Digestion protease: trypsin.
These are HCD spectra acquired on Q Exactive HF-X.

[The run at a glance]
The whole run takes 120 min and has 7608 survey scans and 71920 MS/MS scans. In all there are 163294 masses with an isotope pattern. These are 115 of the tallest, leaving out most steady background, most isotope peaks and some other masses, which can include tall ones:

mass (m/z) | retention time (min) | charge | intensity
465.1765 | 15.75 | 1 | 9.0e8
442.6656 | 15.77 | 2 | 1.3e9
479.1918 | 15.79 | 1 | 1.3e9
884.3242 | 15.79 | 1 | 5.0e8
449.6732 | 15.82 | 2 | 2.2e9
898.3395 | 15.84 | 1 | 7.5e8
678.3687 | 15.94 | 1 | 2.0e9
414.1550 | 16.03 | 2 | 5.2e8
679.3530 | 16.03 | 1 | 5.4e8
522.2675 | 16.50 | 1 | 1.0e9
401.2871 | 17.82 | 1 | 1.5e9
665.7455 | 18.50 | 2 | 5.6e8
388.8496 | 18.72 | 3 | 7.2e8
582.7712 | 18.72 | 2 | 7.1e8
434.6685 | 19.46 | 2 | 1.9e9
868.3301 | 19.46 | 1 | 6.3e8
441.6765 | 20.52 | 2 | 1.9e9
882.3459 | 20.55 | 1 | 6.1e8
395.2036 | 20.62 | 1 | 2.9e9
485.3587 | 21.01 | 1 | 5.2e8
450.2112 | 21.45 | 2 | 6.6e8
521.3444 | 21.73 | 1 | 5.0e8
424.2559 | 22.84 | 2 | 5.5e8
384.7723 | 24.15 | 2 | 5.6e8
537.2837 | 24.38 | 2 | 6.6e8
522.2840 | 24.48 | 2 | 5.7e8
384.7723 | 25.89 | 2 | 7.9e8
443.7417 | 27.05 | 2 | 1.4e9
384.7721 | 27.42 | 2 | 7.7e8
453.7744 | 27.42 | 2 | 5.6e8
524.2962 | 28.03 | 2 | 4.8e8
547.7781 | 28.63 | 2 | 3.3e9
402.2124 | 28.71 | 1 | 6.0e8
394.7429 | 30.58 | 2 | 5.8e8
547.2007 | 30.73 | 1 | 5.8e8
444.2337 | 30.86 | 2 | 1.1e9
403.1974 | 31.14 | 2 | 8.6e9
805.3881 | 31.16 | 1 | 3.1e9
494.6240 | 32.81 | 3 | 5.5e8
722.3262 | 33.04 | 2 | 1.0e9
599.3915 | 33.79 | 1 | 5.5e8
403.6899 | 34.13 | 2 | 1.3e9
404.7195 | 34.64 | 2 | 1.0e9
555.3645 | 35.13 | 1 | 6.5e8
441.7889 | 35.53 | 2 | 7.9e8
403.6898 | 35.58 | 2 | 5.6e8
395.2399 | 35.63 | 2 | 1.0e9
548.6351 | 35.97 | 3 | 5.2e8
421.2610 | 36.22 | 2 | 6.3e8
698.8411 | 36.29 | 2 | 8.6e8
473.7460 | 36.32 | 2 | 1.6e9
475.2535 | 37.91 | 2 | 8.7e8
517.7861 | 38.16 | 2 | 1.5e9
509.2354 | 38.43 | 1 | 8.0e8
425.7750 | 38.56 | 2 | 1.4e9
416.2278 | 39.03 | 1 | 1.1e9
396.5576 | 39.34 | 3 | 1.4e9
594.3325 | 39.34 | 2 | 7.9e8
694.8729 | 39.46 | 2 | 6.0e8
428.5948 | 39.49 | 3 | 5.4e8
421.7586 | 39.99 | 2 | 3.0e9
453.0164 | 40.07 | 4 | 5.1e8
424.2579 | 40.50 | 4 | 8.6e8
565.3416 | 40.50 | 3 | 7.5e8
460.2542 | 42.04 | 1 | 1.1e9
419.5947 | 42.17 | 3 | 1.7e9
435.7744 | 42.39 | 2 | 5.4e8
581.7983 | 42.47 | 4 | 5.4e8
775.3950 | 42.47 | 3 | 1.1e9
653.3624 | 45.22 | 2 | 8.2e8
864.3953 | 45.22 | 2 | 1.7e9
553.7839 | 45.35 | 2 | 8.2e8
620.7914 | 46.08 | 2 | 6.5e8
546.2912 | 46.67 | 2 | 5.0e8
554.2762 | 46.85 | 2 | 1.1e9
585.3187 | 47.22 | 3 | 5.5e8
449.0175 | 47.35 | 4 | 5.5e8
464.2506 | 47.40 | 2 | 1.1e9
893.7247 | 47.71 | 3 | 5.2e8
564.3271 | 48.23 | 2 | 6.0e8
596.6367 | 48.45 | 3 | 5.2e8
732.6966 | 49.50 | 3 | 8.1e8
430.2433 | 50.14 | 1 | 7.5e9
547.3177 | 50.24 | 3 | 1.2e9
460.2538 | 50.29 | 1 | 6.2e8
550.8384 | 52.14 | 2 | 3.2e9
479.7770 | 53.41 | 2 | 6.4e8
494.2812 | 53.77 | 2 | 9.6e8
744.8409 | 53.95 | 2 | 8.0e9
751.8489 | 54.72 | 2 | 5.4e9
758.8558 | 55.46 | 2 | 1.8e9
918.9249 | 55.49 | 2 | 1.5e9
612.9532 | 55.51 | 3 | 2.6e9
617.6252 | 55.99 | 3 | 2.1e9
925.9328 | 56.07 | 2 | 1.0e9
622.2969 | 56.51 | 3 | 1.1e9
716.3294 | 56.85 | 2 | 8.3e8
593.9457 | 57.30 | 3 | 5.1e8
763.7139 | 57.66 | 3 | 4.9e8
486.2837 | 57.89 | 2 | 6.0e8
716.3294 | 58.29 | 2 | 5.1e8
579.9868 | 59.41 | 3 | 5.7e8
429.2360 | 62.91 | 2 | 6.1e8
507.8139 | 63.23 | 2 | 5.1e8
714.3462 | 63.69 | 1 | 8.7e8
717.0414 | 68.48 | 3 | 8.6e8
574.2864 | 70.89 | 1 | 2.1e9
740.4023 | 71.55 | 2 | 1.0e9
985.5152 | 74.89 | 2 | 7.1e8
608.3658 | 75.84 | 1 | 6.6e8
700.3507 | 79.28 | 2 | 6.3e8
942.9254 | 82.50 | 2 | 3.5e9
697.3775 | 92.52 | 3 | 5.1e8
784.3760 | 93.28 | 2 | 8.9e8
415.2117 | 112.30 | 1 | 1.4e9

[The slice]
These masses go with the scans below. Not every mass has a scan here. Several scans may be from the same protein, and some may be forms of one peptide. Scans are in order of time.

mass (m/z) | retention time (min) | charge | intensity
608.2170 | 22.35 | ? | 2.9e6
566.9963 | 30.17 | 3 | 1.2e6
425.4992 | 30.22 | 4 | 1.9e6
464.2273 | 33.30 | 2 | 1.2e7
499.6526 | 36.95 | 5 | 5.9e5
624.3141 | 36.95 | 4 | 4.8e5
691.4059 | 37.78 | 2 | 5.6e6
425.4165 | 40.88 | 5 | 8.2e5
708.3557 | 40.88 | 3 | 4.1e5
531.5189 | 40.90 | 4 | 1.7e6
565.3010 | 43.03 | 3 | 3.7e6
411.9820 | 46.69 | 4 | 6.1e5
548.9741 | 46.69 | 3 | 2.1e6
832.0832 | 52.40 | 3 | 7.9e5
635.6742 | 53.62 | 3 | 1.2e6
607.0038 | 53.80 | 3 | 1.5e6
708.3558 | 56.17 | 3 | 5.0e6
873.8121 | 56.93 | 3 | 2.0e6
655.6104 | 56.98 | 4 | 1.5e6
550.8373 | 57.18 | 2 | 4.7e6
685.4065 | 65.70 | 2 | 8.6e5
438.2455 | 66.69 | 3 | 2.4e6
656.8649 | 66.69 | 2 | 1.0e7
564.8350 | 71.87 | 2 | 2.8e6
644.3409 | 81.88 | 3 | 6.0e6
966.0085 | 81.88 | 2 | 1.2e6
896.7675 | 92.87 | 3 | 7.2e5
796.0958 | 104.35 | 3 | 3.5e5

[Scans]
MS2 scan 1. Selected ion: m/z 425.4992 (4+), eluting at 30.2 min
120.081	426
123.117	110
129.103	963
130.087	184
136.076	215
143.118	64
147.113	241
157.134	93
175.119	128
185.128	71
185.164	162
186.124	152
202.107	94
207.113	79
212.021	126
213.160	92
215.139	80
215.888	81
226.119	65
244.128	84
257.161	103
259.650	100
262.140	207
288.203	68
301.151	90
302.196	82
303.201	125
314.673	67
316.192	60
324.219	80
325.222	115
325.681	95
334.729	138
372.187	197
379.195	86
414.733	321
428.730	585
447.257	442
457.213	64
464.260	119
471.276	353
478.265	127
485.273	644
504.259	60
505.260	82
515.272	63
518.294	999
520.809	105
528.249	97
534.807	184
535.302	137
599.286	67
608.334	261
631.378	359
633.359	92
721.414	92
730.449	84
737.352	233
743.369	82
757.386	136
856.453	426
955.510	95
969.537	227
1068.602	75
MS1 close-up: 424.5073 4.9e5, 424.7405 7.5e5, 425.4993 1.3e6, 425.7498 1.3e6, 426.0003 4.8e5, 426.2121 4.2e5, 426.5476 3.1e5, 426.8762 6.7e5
Candidates:
#1 IKRDDEVIVIAGKDK (confidence 99%)
Fragment assignments: 518.294 is y5; 129.103 is y1-H2O; 485.273 is b8^2+; 428.730 is b7^2+; 447.257 is y4; 856.453 is b7; 631.378 is y6; 147.113 is y1; 969.537 is b8; 262.140 is y2; 372.187 is internal AGKD; 534.807 is b9^2+; 130.087 is y1-NH3; 185.164 is internal VI-CO; 186.124 is internal GK; 757.386 is b6; 257.161 is b4^2+; 259.650 is y5^2+; 157.134 is internal IA-CO; 213.160 is internal VI; 301.151 is internal GKD; 379.195 is b6^2+; 730.449 is y7; 244.128 is y2-H2O; 1068.602 is b9; 185.128 is internal IA; 314.673 is b5^2+; 316.192 is y6^2+

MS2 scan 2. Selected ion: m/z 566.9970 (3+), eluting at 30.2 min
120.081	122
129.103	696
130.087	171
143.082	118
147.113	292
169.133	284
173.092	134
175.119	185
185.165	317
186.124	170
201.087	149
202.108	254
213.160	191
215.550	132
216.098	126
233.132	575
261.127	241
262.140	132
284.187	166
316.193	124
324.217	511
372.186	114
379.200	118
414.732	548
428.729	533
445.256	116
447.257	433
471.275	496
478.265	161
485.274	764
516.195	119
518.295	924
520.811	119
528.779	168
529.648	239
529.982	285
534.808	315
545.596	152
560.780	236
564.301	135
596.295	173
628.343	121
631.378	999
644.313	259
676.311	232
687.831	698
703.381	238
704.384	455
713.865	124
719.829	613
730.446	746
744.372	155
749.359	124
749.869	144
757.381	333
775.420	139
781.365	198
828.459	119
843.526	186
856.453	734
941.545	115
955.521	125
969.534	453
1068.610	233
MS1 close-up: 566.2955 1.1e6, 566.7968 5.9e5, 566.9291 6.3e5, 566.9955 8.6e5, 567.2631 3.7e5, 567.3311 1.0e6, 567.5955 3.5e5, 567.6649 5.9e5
The same neutral mass as scan 1, at another charge and at about the same time. Recurring here: that scan's b9^2+, y1, y2, y4, y5, y6, y6^2+ and y7.
Candidates:
#1 IKRDDEVIVIAGKDK (confidence 99%)
Fragment assignments: 631.378 is y6; 518.295 is y5; 485.274 is b8^2+; 730.446 is y7; 856.453 is b7; 129.103 is y1-H2O; 428.729 is b7^2+; 969.534 is b8; 447.257 is y4; 757.381 is b6; 185.165 is internal VI-CO; 534.808 is b9^2+; 147.113 is y1; 1068.610 is b9; 213.160 is internal VI; 843.526 is y8; 130.087 is y1-NH3; 186.124 is internal GK; 262.140 is y2; 316.193 is y6^2+; 628.343 is b5; 828.459 is a7; 379.200 is b6^2+; 941.545 is a8; 372.186 is internal AGKD

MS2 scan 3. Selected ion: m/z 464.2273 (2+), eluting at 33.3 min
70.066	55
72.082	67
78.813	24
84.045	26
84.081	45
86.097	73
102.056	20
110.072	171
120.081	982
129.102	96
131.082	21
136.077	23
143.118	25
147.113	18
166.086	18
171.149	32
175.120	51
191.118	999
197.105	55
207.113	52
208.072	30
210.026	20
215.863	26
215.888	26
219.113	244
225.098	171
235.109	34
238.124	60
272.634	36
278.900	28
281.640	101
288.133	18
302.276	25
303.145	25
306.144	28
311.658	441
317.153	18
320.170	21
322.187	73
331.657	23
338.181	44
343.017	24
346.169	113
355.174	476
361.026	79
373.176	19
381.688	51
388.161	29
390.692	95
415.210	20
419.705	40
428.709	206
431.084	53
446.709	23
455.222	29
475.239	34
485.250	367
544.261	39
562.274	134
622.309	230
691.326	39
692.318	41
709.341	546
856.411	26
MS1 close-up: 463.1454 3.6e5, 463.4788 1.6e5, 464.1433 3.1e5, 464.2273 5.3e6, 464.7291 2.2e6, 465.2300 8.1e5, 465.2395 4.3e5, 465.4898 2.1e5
Candidates:
#1 AFSHYRF (confidence 99%)
Fragment assignments: 191.118 is a2; 120.081 is Imm-F; 709.341 is y5; 355.174 is y5^2+; 311.658 is y4^2+; 485.250 is y3; 219.113 is b2; 622.309 is y4; 428.709 is y6^2+; 225.098 is internal SH; 110.072 is Imm-H; 346.169 is y5-H2O^2+; 322.187 is y2; 197.105 is internal SH-CO; 207.113 is internal FS-CO; 381.688 is b6^2+; 692.318 is y5-NH3; 419.705 is y6-H2O^2+; 691.326 is y5-H2O; 544.261 is internal SHYR; 235.109 is internal FS; 455.222 is precursor-H2O^2+; 388.161 is internal SHY; 306.144 is b3; 856.411 is y6; 303.145 is y4-NH3^2+; 136.077 is Imm-Y; 320.170 is internal YR; 373.176 is b6-NH3^2+; 166.086 is y1; 288.133 is b3-H2O

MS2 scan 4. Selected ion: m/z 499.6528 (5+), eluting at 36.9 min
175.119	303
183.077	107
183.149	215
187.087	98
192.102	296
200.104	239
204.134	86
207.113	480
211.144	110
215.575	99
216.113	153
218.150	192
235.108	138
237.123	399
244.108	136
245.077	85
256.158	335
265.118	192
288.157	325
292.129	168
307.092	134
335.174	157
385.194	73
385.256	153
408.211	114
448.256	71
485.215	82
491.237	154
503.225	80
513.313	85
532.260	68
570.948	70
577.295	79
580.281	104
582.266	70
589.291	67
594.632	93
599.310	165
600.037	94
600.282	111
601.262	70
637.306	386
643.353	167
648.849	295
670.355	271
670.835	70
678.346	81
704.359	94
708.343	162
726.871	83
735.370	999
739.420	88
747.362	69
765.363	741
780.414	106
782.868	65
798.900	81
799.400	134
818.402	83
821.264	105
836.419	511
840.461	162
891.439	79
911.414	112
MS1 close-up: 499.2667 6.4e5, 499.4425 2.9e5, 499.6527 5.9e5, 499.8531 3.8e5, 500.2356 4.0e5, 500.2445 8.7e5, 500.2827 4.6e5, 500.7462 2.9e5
Candidates:
#1 GWSATPIANGSLGHDIHHPRGDAK (confidence 90%)
Fragment assignments: 218.150 is y2; 643.353 is y6; 216.113 is a2; 244.108 is b2; 799.400 is y15^2+ iso1; 600.282 is b6; 780.414 is y7; 187.087 is y4-NH3^2+; 594.632 is y17^3+; 726.871 is y13^2+; 485.215 is b5-H2O; 798.900 is y15^2+; 503.225 is b5; 891.439 is y17^2+; 582.266 is b6-H2O; 570.948 is y16^3+

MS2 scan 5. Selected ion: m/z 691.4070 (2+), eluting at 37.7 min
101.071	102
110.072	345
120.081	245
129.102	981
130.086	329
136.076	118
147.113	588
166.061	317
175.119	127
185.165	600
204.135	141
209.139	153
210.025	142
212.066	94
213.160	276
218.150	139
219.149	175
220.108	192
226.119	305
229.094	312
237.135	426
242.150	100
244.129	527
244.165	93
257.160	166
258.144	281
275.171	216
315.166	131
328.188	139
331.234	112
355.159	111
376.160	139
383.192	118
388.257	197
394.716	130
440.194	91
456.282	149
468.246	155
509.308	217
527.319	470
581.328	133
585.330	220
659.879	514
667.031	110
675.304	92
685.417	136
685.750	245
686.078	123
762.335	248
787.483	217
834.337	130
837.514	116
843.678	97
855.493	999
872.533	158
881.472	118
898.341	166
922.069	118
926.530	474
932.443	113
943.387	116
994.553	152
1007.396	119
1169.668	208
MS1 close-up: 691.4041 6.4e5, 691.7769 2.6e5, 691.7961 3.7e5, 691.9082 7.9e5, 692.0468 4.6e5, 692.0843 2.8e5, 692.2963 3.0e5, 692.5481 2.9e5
Candidates:
#1 LVDKAPE[Methyl]QVIQK (confidence 65%)
Fragment assignments: 855.493 is y7; 129.102 is y1-H2O; 185.165 is a2; 147.113 is y1; 926.530 is y8; 527.319 is b5; 130.086 is y1-NH3; 258.144 is y2-NH3; 213.160 is b2; 585.330 is y10^2+; 509.308 is b5-H2O; 275.171 is y2; 388.257 is y3; 257.160 is y2-H2O; 468.246 is internal PE[Methyl]QV; 994.553 is b9; 456.282 is b4; 328.188 is b3; 581.328 is internal PE[Methyl]QVI; 315.166 is internal DKA; 101.071 is Imm-Q

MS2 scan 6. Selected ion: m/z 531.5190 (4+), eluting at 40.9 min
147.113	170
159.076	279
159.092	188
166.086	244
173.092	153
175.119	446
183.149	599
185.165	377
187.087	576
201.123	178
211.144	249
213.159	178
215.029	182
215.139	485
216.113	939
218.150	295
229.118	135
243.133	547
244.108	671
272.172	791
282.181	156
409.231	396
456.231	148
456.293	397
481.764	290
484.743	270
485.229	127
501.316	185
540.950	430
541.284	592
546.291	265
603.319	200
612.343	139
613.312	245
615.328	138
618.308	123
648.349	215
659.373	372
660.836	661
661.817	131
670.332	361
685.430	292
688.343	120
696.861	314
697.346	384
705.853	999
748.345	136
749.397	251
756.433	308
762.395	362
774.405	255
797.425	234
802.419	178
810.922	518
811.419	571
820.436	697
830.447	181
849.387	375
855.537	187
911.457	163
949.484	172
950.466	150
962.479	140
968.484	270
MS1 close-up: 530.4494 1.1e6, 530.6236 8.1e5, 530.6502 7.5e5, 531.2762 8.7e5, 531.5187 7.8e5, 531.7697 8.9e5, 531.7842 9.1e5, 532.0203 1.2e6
Against scan 4, this peptide measures about 371.18 Da lighter. Shared peaks include scan 4's b2. Shifted by that mass, divided by the ion's charge: scan 4's y6 to 272.172 (y2 here), y7 to 409.231 (y3 here), y13^2+ to 541.284 (y9^2+ here), y15^2+ to 613.312 (y11^2+ here), y17^2+ to 705.853 (y13^2+ here).
Candidates:
#1 GWSATPIANGSLGHDIHHPR (confidence 99%)
Fragment assignments: 705.853 is y13^2+; 216.113 is a2; 272.172 is y2; 244.108 is b2; 183.149 is internal PI-CO; 541.284 is y9^2+; 811.419 is y15^2+ iso1; 810.922 is y15^2+; 175.119 is y1; 540.950 is y15^3+; 409.231 is y3; 697.346 is y13-NH3^2+; 659.373 is y5; 762.395 is y14^2+; 670.332 is y12^2+; 159.076 is internal SA; 968.484 is y8; 484.743 is y8^2+; 546.291 is y4; 774.405 is y6; 211.144 is internal PI; 613.312 is y11^2+; 159.092 is Imm-W; 201.123 is internal SL; 911.457 is y7; 282.181 is internal PIA; 173.092 is internal AT; 950.466 is y8-H2O; 456.231 is y7^2+; 229.118 is internal DI; 661.817 is y12-NH3^2+

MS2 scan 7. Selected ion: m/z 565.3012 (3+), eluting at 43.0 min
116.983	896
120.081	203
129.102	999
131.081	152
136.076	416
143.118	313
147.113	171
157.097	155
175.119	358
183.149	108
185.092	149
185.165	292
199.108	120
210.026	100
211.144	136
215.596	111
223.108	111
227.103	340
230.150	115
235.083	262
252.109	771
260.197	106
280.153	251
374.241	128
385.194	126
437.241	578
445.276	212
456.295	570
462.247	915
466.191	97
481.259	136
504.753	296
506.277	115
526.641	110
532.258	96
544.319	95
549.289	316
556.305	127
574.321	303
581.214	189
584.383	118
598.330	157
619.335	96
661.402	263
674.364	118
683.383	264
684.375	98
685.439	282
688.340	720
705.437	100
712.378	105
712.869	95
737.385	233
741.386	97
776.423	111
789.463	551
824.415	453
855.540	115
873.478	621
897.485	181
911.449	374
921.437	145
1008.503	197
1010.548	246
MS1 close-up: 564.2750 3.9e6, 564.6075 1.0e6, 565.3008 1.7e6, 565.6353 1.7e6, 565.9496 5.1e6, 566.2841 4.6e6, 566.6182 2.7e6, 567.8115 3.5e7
Candidates: not identified

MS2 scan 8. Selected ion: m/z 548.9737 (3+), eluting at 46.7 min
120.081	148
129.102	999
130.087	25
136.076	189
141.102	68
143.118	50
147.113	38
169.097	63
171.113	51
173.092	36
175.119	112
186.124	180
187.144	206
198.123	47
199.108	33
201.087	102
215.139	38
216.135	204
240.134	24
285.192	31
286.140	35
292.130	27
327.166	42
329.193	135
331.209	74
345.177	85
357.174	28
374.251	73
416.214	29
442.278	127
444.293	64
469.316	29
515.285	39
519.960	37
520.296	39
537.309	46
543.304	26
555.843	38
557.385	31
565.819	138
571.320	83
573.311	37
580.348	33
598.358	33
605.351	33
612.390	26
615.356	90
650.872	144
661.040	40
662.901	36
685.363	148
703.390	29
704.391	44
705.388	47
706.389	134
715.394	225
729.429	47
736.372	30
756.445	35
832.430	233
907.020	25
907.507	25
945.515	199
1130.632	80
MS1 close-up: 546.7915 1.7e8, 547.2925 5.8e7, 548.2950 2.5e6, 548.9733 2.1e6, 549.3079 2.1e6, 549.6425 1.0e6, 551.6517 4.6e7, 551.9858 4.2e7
Candidates:
#1 SKEAVGKLFNELGPR (confidence 99%)
Fragment assignments: 832.430 is y7; 715.394 is y13^2+; 216.135 is b2; 945.515 is y8; 186.124 is internal GK; 685.363 is y6; 120.081 is Imm-F; 650.872 is y12^2+; 565.819 is y10^2+; 329.193 is y3; 706.389 is y13-H2O^2+; 442.278 is y4; 175.119 is y1; 201.087 is internal EA; 615.356 is y11^2+; 345.177 is b3; 571.320 is y5; 1130.632 is y10; 171.113 is internal AV; 143.118 is internal AV-CO; 198.123 is b2-H2O; 537.309 is y9^2+; 327.166 is b3-H2O; 515.285 is b5; 520.296 is y14^3+ iso1; 519.960 is y14^3+; 173.092 is b3^2+; 199.108 is b2-NH3; 285.192 is internal VGK; 416.214 is b4
Likely co-fragmented peptide: INKLVQGKGPVAEQGDLIGVR (4+), giving 331.209 is y3; 444.293 is y4; 469.316 is b4; 729.429 is y7

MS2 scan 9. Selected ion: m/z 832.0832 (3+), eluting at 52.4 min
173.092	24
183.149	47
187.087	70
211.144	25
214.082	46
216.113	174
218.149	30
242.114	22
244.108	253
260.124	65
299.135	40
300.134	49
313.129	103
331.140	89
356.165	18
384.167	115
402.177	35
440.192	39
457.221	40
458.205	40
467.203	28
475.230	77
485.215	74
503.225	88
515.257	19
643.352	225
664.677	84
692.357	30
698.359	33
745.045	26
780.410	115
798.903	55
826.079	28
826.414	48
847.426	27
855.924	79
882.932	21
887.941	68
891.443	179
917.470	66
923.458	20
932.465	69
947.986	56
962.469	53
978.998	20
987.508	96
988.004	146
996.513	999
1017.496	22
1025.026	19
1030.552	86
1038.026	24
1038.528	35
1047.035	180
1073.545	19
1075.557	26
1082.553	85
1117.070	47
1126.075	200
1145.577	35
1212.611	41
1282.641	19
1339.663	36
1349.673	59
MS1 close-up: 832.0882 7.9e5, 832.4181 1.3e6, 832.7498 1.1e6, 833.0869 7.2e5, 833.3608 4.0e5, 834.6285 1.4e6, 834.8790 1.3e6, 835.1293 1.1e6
Same neutral mass as scan 4, in a different charge state, but 15 min later. Recurring here: scan 4's b2, b5, y2, y6, y7, y15^2+ and y17^2+.
Candidates:
#1 GWSATPIANGSLGHDIHHPRGDAK (confidence 99%)
Fragment assignments: 996.513 is y19^2+; 244.108 is b2; 643.352 is y6; 1126.075 is y22^2+; 1047.035 is y20^2+; 891.443 is y17^2+; 216.113 is a2; 988.004 is y19-NH3^2+; 384.167 is b4-H2O; 780.410 is y7; 313.129 is b3-H2O; 987.508 is y19-H2O^2+; 331.140 is b3; 503.225 is b5; 1030.552 is y9; 1082.553 is y21^2+; 855.924 is y16^2+; 475.230 is a5; 485.215 is b5-H2O; 187.087 is y4-NH3^2+; 917.470 is y8; 260.124 is internal SAT; 947.986 is y18^2+; 798.903 is y15^2+; 826.414 is precursor-NH3^3+; 1117.070 is y22-H2O^2+; 183.149 is internal PI-CO; 1212.611 is b13; 1339.663 is y12; 402.177 is b4; 1145.577 is y10; 1038.528 is y20-NH3^2+; 218.149 is y2; 826.079 is precursor-H2O^3+; 211.144 is internal PI; 1038.026 is y20-H2O^2+; 173.092 is internal AT; 242.114 is internal SAT-H2O; 882.932 is y17-NH3^2+; 1073.545 is y21-H2O^2+; 1282.641 is y11

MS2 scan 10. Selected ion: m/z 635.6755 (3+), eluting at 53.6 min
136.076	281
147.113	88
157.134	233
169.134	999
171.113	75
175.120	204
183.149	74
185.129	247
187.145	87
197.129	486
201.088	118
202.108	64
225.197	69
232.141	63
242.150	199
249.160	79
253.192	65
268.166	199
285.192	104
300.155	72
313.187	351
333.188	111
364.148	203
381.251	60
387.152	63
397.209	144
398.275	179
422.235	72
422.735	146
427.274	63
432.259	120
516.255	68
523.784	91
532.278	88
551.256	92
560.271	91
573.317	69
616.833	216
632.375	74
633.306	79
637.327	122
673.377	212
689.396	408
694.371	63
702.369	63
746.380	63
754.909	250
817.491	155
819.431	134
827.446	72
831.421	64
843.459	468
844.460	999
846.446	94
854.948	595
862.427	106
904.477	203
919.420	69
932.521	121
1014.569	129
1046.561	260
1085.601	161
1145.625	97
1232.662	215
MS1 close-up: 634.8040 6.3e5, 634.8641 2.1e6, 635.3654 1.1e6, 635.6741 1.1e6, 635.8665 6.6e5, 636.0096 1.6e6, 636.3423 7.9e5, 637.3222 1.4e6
Candidates:
#1 PVAEYLSVNDKGSIVTGR (confidence 99%)
Fragment assignments: 169.134 is a2; 854.948 is y16^2+; 197.129 is b2; 689.396 is y7; 136.076 is Imm-Y; 1046.561 is y10; 754.909 is y14^2+; 616.833 is y12^2+; 1232.662 is y12; 673.377 is y13^2+; 175.120 is y1; 904.477 is y17^2+; 364.148 is internal AEY; 268.166 is b3; 817.491 is y8; 397.209 is b4; 819.431 is y15^2+; 637.327 is b12^2+; 932.521 is y9; 432.259 is y4; 201.088 is internal AE; 333.188 is y3; 1145.625 is y11; 523.784 is y10^2+; 560.271 is b5; 532.278 is a5; 171.113 is internal VA; 632.375 is y6; 300.155 is internal VAE; 573.317 is y11^2+; 232.141 is y2

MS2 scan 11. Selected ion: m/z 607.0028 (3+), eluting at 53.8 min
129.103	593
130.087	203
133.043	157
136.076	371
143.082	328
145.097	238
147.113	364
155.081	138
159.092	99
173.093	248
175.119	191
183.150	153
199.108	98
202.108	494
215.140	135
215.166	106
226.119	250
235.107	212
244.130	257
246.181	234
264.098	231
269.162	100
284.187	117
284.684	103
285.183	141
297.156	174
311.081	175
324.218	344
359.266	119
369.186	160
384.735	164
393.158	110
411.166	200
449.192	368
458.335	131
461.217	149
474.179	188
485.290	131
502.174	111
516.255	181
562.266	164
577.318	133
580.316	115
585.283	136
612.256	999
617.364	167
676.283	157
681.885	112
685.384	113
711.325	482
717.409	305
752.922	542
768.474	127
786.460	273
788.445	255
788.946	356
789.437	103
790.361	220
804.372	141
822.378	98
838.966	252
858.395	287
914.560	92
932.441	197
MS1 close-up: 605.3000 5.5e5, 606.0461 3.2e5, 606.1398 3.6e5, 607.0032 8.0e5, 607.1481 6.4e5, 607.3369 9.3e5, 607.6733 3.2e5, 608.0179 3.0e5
Candidates:
#1 AATAAAEYGVKNVDVLVK (confidence 99%)
Fragment assignments: 129.103 is y1-H2O; 752.922 is y14^2+; 136.076 is Imm-Y; 147.113 is y1; 788.946 is y15^2+ iso1; 143.082 is b2; 717.409 is y13^2+; 244.130 is b3; 788.445 is y15^2+; 838.966 is y16^2+; 226.119 is b3-H2O; 246.181 is y2; 130.087 is y1-NH3; 297.156 is b4-H2O; 617.364 is y11^2+; 384.735 is y7-H2O^2+; 458.335 is y4; 359.266 is y3; 681.885 is y12^2+; 914.560 is y8

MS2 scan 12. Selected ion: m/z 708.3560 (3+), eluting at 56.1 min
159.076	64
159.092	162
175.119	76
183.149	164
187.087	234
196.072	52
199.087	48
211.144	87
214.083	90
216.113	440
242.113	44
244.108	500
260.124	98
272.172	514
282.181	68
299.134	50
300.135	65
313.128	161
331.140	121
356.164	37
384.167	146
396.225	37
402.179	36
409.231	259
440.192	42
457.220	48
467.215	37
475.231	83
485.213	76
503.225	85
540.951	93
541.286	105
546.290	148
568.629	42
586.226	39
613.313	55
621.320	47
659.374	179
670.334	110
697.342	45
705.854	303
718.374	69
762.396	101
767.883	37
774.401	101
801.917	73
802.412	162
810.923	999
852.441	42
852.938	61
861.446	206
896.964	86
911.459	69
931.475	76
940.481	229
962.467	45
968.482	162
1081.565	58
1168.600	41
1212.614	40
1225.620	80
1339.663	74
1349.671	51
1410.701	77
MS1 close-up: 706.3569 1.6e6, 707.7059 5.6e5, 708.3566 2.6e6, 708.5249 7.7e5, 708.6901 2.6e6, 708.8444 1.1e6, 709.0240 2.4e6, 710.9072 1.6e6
Same neutral mass as scan 6, in a different charge state, but 15 min later. The peaks in common include that scan's y7, y8, y9^2+, y11^2+, y12^2+, y13^2+, y14^2+ and y15^2+.
Candidates:
#1 GWSATPIANGSLGHDIHHPR (confidence 99%)
Fragment assignments: 810.923 is y15^2+; 272.172 is y2; 244.108 is b2; 216.113 is a2; 705.854 is y13^2+; 409.231 is y3; 940.481 is y18^2+; 861.446 is y16^2+; 659.374 is y5; 183.149 is internal PI-CO; 968.482 is y8; 802.412 is y15-NH3^2+; 159.092 is Imm-W; 313.128 is b3-H2O; 546.290 is y4; 384.167 is b4-H2O; 331.140 is b3; 670.334 is y12^2+; 541.286 is y9^2+; 774.401 is y6; 762.396 is y14^2+; 260.124 is internal SAT; 211.144 is internal PI; 896.964 is y17^2+; 503.225 is b5; 475.231 is a5; 1225.620 is y11; 1410.701 is y13; 931.475 is y18-H2O^2+; 175.119 is y1; 485.213 is b5-H2O; 1339.663 is y12; 801.917 is y15-H2O^2+; 911.459 is y7; 282.181 is internal PIA; 159.076 is internal SA; 852.938 is y16-NH3^2+; 1081.565 is y9; 613.313 is y11^2+; 1349.671 is b14; 697.342 is y13-NH3^2+; 242.113 is internal SAT-H2O; 852.441 is y16-H2O^2+; 1168.600 is y10; 396.225 is internal PIAN; 402.179 is b4

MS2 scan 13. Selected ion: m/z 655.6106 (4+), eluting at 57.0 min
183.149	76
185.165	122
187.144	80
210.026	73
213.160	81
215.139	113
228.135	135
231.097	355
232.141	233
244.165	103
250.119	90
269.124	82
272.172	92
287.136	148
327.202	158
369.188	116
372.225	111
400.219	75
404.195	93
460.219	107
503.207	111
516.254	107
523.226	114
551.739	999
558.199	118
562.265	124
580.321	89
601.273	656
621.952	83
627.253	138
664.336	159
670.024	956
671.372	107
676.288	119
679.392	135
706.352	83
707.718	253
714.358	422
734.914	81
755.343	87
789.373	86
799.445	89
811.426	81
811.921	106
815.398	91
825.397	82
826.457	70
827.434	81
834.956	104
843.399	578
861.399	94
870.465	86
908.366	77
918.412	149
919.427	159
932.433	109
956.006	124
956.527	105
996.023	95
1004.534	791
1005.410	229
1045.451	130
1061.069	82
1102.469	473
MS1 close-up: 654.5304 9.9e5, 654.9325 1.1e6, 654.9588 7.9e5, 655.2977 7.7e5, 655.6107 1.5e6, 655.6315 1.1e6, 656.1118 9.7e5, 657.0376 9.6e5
Candidates:
#1 TAGGIVLPGNAKEKPSQGEVIAVGNGR (confidence 90%)
Fragment assignments: 670.024 is y20^3+; 1004.534 is y20^2+; 707.718 is y21^3+; 232.141 is y2; 327.202 is internal GGIV; 287.136 is b4; 228.135 is internal GGI; 956.006 is y19^2+; 372.225 is a5; 834.956 is y16^2+; 996.023 is y20-NH3^2+; 870.465 is y17^2+; 1061.069 is y21^2+; 269.124 is b4-H2O; 400.219 is b5

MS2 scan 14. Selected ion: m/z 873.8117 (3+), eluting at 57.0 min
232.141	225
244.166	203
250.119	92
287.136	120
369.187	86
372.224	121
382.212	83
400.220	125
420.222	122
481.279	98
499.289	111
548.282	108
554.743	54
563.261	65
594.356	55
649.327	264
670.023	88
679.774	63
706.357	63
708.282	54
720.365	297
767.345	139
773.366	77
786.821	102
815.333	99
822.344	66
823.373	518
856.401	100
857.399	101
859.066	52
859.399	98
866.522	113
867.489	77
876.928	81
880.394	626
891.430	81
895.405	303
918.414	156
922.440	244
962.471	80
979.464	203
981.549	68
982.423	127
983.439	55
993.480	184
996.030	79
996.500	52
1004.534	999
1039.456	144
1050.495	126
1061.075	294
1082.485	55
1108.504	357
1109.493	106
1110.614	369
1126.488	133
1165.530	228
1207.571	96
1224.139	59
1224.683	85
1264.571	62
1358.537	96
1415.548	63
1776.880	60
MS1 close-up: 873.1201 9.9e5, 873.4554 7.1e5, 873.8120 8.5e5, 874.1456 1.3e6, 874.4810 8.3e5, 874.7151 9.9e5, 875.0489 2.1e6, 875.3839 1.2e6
The same neutral mass as scan 13, at another charge and at about the same time. Recurring here: that scan's b4, b5, y2, y20^2+ and y21^2+.
Candidates:
#1 TAGGIVLPGNAKEKPSQGEVIAVGNGR (confidence 60%)
Fragment assignments: 1004.534 is y20^2+; 1110.614 is y22^2+; 1061.075 is y21^2+; 232.141 is y2; 400.220 is b5; 372.224 is a5; 287.136 is b4; 499.289 is b6; 481.279 is b6-H2O; 382.212 is b5-H2O; 996.030 is y20-NH3^2+; 594.356 is b7-H2O

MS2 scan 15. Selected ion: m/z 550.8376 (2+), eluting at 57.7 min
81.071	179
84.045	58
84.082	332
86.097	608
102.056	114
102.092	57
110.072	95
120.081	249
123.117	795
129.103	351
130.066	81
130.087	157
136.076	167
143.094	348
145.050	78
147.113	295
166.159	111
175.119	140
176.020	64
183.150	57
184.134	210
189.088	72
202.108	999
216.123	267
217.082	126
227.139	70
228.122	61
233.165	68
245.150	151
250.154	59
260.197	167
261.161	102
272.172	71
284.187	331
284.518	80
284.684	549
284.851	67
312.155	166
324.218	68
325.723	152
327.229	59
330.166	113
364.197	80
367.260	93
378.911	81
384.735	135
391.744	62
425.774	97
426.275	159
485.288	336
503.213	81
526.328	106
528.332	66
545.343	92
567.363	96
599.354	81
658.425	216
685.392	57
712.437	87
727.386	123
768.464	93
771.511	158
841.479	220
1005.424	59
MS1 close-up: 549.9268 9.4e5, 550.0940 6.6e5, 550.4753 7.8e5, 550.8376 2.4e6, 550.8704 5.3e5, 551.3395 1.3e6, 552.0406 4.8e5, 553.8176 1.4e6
Candidates:
#1 DTLLLELKR (confidence 50%)
#2 RDTLLLELK (confidence 50%)
More than one sequence is compatible with the scan.
Fragment assignments for the leading candidate: 86.097 is Imm-L/I; 84.082 is Imm-K-NH3; 658.425 is y5; 312.155 is b3-H2O; 771.511 is y6; 175.119 is y1; 217.082 is b2; 102.056 is Imm-E; 330.166 is b3; 545.343 is y4; 189.088 is a2; 84.045 is Imm-E-H2O

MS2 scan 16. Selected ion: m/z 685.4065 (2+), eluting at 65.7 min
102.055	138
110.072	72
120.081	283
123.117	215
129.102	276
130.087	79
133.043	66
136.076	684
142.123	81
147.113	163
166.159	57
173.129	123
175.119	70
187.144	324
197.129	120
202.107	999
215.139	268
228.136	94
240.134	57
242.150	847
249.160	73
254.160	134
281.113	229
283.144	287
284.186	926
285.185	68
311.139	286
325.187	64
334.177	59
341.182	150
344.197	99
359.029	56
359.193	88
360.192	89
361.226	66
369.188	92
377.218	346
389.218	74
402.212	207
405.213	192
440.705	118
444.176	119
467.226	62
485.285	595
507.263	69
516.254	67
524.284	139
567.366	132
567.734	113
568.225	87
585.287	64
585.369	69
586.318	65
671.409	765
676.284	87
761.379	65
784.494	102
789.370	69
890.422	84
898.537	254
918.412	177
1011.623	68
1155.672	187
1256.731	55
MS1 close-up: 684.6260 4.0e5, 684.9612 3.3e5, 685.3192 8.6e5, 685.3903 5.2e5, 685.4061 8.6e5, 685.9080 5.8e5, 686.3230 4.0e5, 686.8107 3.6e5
Candidates:
#1 ITGSLNIPLNSLK (confidence 99%)
Fragment assignments: 671.409 is y6; 187.144 is a2; 129.102 is y1-H2O; 215.139 is b2; 898.537 is y8; 1155.672 is y11; 147.113 is y1; 341.182 is b4-H2O; 197.129 is b2-H2O; 784.494 is y7; 359.193 is b4; 130.087 is y1-NH3; 1011.623 is y9; 586.318 is b6; 325.187 is internal NIP; 1256.731 is y12

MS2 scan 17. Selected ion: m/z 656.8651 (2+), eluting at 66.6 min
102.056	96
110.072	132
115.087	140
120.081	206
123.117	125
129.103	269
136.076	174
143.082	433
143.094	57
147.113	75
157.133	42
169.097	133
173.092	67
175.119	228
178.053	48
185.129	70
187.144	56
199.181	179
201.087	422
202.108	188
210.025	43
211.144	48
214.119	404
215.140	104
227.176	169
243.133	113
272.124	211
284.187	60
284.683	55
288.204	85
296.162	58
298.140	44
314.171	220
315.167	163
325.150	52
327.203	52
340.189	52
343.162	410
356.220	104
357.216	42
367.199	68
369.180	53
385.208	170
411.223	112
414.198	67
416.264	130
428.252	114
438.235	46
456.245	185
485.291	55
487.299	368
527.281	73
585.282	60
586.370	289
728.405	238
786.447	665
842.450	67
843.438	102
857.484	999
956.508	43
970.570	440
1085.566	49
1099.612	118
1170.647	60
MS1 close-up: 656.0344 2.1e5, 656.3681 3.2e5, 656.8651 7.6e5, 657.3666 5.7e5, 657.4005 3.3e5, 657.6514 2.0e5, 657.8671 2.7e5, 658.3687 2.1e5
Candidates:
#1 AAAELAEAVAQLR (confidence 99%)
Fragment assignments: 857.484 is y8; 786.447 is y7; 970.570 is y9; 143.082 is b2; 201.087 is internal AE; 343.162 is b4; 214.119 is b3; 487.299 is y4; 586.370 is y5; 175.119 is y1; 314.171 is internal AEL; 272.124 is internal AAE; 456.245 is b5; 385.208 is internal AAEL; 315.167 is a4; 115.087 is a2; 416.264 is y3; 1099.612 is y10; 428.252 is a5; 243.133 is internal EL; 215.140 is internal EL-CO; 102.056 is Imm-E; 288.204 is y2; 527.281 is b6; 185.129 is internal LA; 173.092 is internal AE-CO; 1170.647 is y11; 296.162 is internal AEL-H2O; 325.150 is b4-H2O; 438.235 is b5-H2O; 157.133 is internal LA-CO

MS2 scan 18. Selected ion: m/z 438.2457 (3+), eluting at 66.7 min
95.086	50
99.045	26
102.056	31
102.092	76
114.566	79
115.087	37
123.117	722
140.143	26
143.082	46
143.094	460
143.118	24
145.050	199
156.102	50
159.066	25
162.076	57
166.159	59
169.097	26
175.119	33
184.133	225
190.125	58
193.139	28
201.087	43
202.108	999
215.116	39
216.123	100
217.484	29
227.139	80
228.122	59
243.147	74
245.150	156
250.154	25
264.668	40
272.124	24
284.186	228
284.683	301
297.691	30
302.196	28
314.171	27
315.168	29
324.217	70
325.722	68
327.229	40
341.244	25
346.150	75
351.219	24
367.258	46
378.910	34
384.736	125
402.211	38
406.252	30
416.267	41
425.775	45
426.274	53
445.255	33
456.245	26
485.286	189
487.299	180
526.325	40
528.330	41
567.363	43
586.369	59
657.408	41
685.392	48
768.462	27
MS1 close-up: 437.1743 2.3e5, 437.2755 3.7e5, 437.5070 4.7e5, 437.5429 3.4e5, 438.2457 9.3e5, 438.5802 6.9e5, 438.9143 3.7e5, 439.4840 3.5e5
Same neutral mass as scan 17, at another charge and at about the same time. Shared peaks include that scan's b2, b5, y1, y3, y4 and y5.
Candidates:
#1 AAAELAEAVAQLR (confidence 90%)
Fragment assignments: 487.299 is y4; 586.369 is y5; 143.082 is b2; 657.408 is y6; 416.267 is y3; 115.087 is a2; 175.119 is y1; 102.056 is Imm-E; 456.245 is b5

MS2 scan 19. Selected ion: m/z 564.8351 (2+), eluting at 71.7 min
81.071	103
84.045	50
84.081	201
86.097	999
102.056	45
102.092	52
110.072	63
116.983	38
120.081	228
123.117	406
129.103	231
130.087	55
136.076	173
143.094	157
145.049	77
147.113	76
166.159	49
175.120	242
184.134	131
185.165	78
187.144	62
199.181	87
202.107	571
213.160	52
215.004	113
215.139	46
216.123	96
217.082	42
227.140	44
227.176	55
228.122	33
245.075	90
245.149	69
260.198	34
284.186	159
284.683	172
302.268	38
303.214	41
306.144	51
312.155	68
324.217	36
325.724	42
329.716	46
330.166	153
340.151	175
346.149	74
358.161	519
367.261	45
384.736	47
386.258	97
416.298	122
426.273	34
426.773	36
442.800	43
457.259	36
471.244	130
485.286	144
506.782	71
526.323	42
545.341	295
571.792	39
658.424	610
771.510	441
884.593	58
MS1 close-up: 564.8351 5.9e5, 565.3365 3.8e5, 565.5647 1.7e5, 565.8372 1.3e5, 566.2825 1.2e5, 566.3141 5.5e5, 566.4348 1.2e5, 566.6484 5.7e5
Candidates:
#1 [Formyl]-DTLLLELKR (confidence 85%)
Fragment assignments: 86.097 is Imm-L/I; 658.424 is y5; 358.161 is b3; 771.510 is y6; 545.341 is y4; 175.120 is y1; 84.081 is Imm-K-NH3; 340.151 is b3-H2O; 330.166 is a3; 471.244 is b4; 416.298 is y3; 386.258 is y6^2+; 245.075 is b2; 199.181 is internal LL-CO; 187.144 is internal TL-CO; 884.593 is y7; 227.176 is internal LL; 84.045 is Imm-E-H2O; 215.139 is internal TL; 329.716 is y5^2+; 102.056 is Imm-E; 442.800 is y7^2+; 217.082 is a2; 303.214 is y2

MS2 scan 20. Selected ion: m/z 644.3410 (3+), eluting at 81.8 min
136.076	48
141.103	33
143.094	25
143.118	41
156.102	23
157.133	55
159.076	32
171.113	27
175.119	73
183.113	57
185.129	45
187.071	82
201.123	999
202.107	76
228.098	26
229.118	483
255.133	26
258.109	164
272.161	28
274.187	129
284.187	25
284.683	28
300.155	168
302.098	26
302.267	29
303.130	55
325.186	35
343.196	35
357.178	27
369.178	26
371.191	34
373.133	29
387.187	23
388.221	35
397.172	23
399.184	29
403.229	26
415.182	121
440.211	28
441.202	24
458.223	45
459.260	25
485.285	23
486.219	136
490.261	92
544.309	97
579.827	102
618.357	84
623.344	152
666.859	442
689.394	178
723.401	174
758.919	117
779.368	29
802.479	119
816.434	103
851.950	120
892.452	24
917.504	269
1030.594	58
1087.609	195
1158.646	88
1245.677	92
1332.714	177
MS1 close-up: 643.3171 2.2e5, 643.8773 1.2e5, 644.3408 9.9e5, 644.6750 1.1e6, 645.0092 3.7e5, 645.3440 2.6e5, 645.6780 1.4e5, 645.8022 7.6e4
Candidates:
#1 DLADAISSAGIDVAK[Methyl]SEVR (confidence 95%)
#2 DLADAISSAGID[Methyl]VAKSEVR (confidence 5%)
Localization is not certain.
Fragment assignments for the leading candidate: 201.123 is a2; 229.118 is b2; 666.859 is y13^2+; 917.504 is y8; 1087.609 is y10; 1332.714 is y13; 723.401 is y14^2+; 300.155 is b3; 258.109 is internal ADA; 623.344 is y12^2+; 486.219 is b5; 274.187 is y2; 415.182 is b4; 851.950 is y17^2+; 802.479 is y7; 758.919 is y15^2+; 816.434 is y16^2+; 579.827 is y11^2+; 544.309 is y10^2+; 1245.677 is y12; 490.261 is y4; 1158.646 is y11; 187.071 is internal AD; 175.119 is y1; 1030.594 is y9; 157.133 is internal LA-CO; 303.130 is internal SSAG; 458.223 is a5; 185.129 is internal LA; 143.118 is internal GI-CO; 371.191 is internal LADA; 159.076 is internal SA; 272.161 is a3; 357.178 is internal AGID; 171.113 is internal GI; 403.229 is y3; 459.260 is y8^2+; 397.172 is b4-H2O; 387.187 is a4

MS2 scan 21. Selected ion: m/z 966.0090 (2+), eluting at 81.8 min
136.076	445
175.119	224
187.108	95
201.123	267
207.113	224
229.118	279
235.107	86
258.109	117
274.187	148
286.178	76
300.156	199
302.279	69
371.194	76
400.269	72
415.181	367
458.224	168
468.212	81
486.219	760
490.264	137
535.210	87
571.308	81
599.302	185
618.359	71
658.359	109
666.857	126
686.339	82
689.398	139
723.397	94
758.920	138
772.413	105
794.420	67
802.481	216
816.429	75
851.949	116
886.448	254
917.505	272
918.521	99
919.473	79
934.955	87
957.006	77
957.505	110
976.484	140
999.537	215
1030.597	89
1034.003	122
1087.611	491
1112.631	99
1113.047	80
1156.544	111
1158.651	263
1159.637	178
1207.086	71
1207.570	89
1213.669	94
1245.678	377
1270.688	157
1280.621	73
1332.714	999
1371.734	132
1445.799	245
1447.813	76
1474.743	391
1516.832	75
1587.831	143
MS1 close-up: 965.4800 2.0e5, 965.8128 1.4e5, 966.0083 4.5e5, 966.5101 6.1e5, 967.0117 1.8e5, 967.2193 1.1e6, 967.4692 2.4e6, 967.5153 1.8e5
Same neutral mass as scan 20, in a different charge state and at about the same time. Recurring here: that scan's y11, y12, y13, y13^2+, y14^2+, y15^2+, y16^2+ and y17^2+.
Candidates:
#1 DLADAISSAGIDVAK[Methyl]SEVR (confidence 98%)
Fragment assignments: 1332.714 is y13; 486.219 is b5; 1087.611 is y10; 1245.678 is y12; 415.181 is b4; 229.118 is b2; 917.505 is y8; 201.123 is a2; 1158.651 is y11; 1445.799 is y14; 175.119 is y1; 802.481 is y7; 300.156 is b3; 599.302 is b6; 458.224 is a5; 274.187 is y2; 758.920 is y15^2+; 490.264 is y4; 666.857 is y13^2+; 258.109 is internal ADA; 851.949 is y17^2+; 957.505 is precursor-NH3^2+; 723.397 is y14^2+; 1030.597 is y9; 686.339 is b7; 571.308 is y11-NH3^2+; 468.212 is b5-H2O; 957.006 is precursor-H2O^2+; 371.194 is internal LADA; 816.429 is y16^2+; 1516.832 is y15

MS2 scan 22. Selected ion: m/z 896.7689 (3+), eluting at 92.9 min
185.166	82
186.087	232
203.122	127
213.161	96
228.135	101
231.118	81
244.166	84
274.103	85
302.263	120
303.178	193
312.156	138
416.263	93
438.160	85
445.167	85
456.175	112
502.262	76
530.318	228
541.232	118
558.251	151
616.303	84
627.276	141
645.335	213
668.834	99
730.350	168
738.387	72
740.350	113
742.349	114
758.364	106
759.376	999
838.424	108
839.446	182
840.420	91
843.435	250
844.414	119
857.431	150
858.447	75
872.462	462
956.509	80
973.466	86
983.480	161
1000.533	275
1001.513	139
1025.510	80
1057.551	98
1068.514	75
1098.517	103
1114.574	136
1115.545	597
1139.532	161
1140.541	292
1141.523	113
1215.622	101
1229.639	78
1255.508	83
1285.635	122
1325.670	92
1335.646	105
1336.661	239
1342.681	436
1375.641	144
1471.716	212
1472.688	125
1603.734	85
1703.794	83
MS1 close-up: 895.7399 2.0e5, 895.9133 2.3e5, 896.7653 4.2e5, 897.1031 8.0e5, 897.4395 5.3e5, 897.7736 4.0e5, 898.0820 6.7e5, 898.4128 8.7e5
Candidates:
#1 NASDGISLVQTMEGGLDQINDNLQR (confidence 99%)
Fragment assignments: 759.376 is y6; 1115.545 is y9; 872.462 is y7; 1342.681 is y12; 1000.533 is y8; 186.087 is b2; 645.335 is y5; 1471.716 is y13; 303.178 is y2; 983.480 is y8-NH3; 558.251 is b6; 857.431 is b9; 627.276 is b7-H2O; 1285.635 is y11; 541.232 is b6-NH3; 742.349 is y6-NH3; 740.350 is b8-H2O; 758.364 is b8; 1098.517 is y9-NH3; 228.135 is internal VQ; 213.161 is internal LV; 416.263 is y3; 840.420 is b9-NH3; 274.103 is internal ASD; 445.167 is b5; 1703.794 is y15; 185.166 is internal LV-CO; 1068.514 is b11-H2O

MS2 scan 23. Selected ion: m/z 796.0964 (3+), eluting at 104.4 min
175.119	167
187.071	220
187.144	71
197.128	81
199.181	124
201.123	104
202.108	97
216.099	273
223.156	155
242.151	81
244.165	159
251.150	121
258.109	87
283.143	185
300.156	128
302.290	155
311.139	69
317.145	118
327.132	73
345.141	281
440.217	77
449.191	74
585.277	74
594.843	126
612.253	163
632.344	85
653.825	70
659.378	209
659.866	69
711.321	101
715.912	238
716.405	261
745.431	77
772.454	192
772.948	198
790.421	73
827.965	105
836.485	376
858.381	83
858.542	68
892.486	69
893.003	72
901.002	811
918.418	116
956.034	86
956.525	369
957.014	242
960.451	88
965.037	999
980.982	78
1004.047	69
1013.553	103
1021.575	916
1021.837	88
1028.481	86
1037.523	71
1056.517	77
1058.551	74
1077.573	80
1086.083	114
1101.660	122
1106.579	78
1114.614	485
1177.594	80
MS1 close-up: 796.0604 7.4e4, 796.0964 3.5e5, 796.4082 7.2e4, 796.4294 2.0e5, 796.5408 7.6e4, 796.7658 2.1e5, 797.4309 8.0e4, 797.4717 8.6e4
Candidates:
#1 SAGELQEQLLELLREQFNLR (confidence 99%)
Fragment assignments: 965.037 is y15^2+; 1021.575 is y16^2+; 901.002 is y14^2+; 1114.614 is y18^2+; 836.485 is y13^2+; 956.525 is y15-NH3^2+; 345.141 is b4; 216.099 is b3; 715.912 is y11^2+; 187.071 is internal GE; 659.378 is y10^2+; 772.454 is y12^2+; 175.119 is y1; 300.156 is internal GEL; 594.843 is y9^2+; 317.145 is a4; 1086.083 is y17^2+; 827.965 is y13-NH3^2+; 258.109 is internal QE; 956.034 is y15-H2O^2+; 242.151 is internal LQ; 1077.573 is y17-NH3^2+; 1106.579 is b19^2+; 440.217 is b5-H2O; 327.132 is b4-H2O; 790.421 is precursor-NH3^3+; 892.486 is y14-NH3^2+

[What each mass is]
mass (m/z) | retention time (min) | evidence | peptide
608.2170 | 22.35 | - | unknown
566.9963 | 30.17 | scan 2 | IKRDDEVIVIAGKDK
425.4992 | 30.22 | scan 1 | IKRDDEVIVIAGKDK
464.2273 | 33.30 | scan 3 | AFSHYRF
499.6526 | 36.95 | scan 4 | GWSATPIANGSLGHDIHHPRGDAK
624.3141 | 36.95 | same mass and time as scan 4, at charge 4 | GWSATPIANGSLGHDIHHPRGDAK
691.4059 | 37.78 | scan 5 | LVDKAPE[Methyl]QVIQK (uncertain)
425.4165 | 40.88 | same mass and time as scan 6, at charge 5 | GWSATPIANGSLGHDIHHPR
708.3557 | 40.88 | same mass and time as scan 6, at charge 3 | GWSATPIANGSLGHDIHHPR
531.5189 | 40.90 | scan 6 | GWSATPIANGSLGHDIHHPR
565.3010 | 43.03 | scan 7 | unknown
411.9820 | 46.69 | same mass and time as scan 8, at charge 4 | SKEAVGKLFNELGPR
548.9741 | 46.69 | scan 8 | SKEAVGKLFNELGPR
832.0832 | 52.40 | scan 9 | GWSATPIANGSLGHDIHHPRGDAK
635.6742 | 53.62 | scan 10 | PVAEYLSVNDKGSIVTGR
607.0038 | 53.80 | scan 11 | AATAAAEYGVKNVDVLVK
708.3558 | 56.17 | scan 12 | GWSATPIANGSLGHDIHHPR
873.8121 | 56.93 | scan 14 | TAGGIVLPGNAKEKPSQGEVIAVGNGR (uncertain)
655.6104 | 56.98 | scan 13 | TAGGIVLPGNAKEKPSQGEVIAVGNGR
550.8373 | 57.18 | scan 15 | DTLLLELKR (only a guess)
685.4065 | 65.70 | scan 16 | ITGSLNIPLNSLK
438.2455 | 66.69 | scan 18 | AAAELAEAVAQLR
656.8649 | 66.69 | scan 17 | AAAELAEAVAQLR
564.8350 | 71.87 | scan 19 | [Formyl]-DTLLLELKR
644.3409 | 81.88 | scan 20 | DLADAISSAGIDVAK[Methyl]SEVR (site uncertain)
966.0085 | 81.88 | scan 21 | DLADAISSAGIDVAK[Methyl]SEVR
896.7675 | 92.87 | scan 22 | NASDGISLVQTMEGGLDQINDNLQR
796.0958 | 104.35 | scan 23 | SAGELQEQLLELLREQFNLR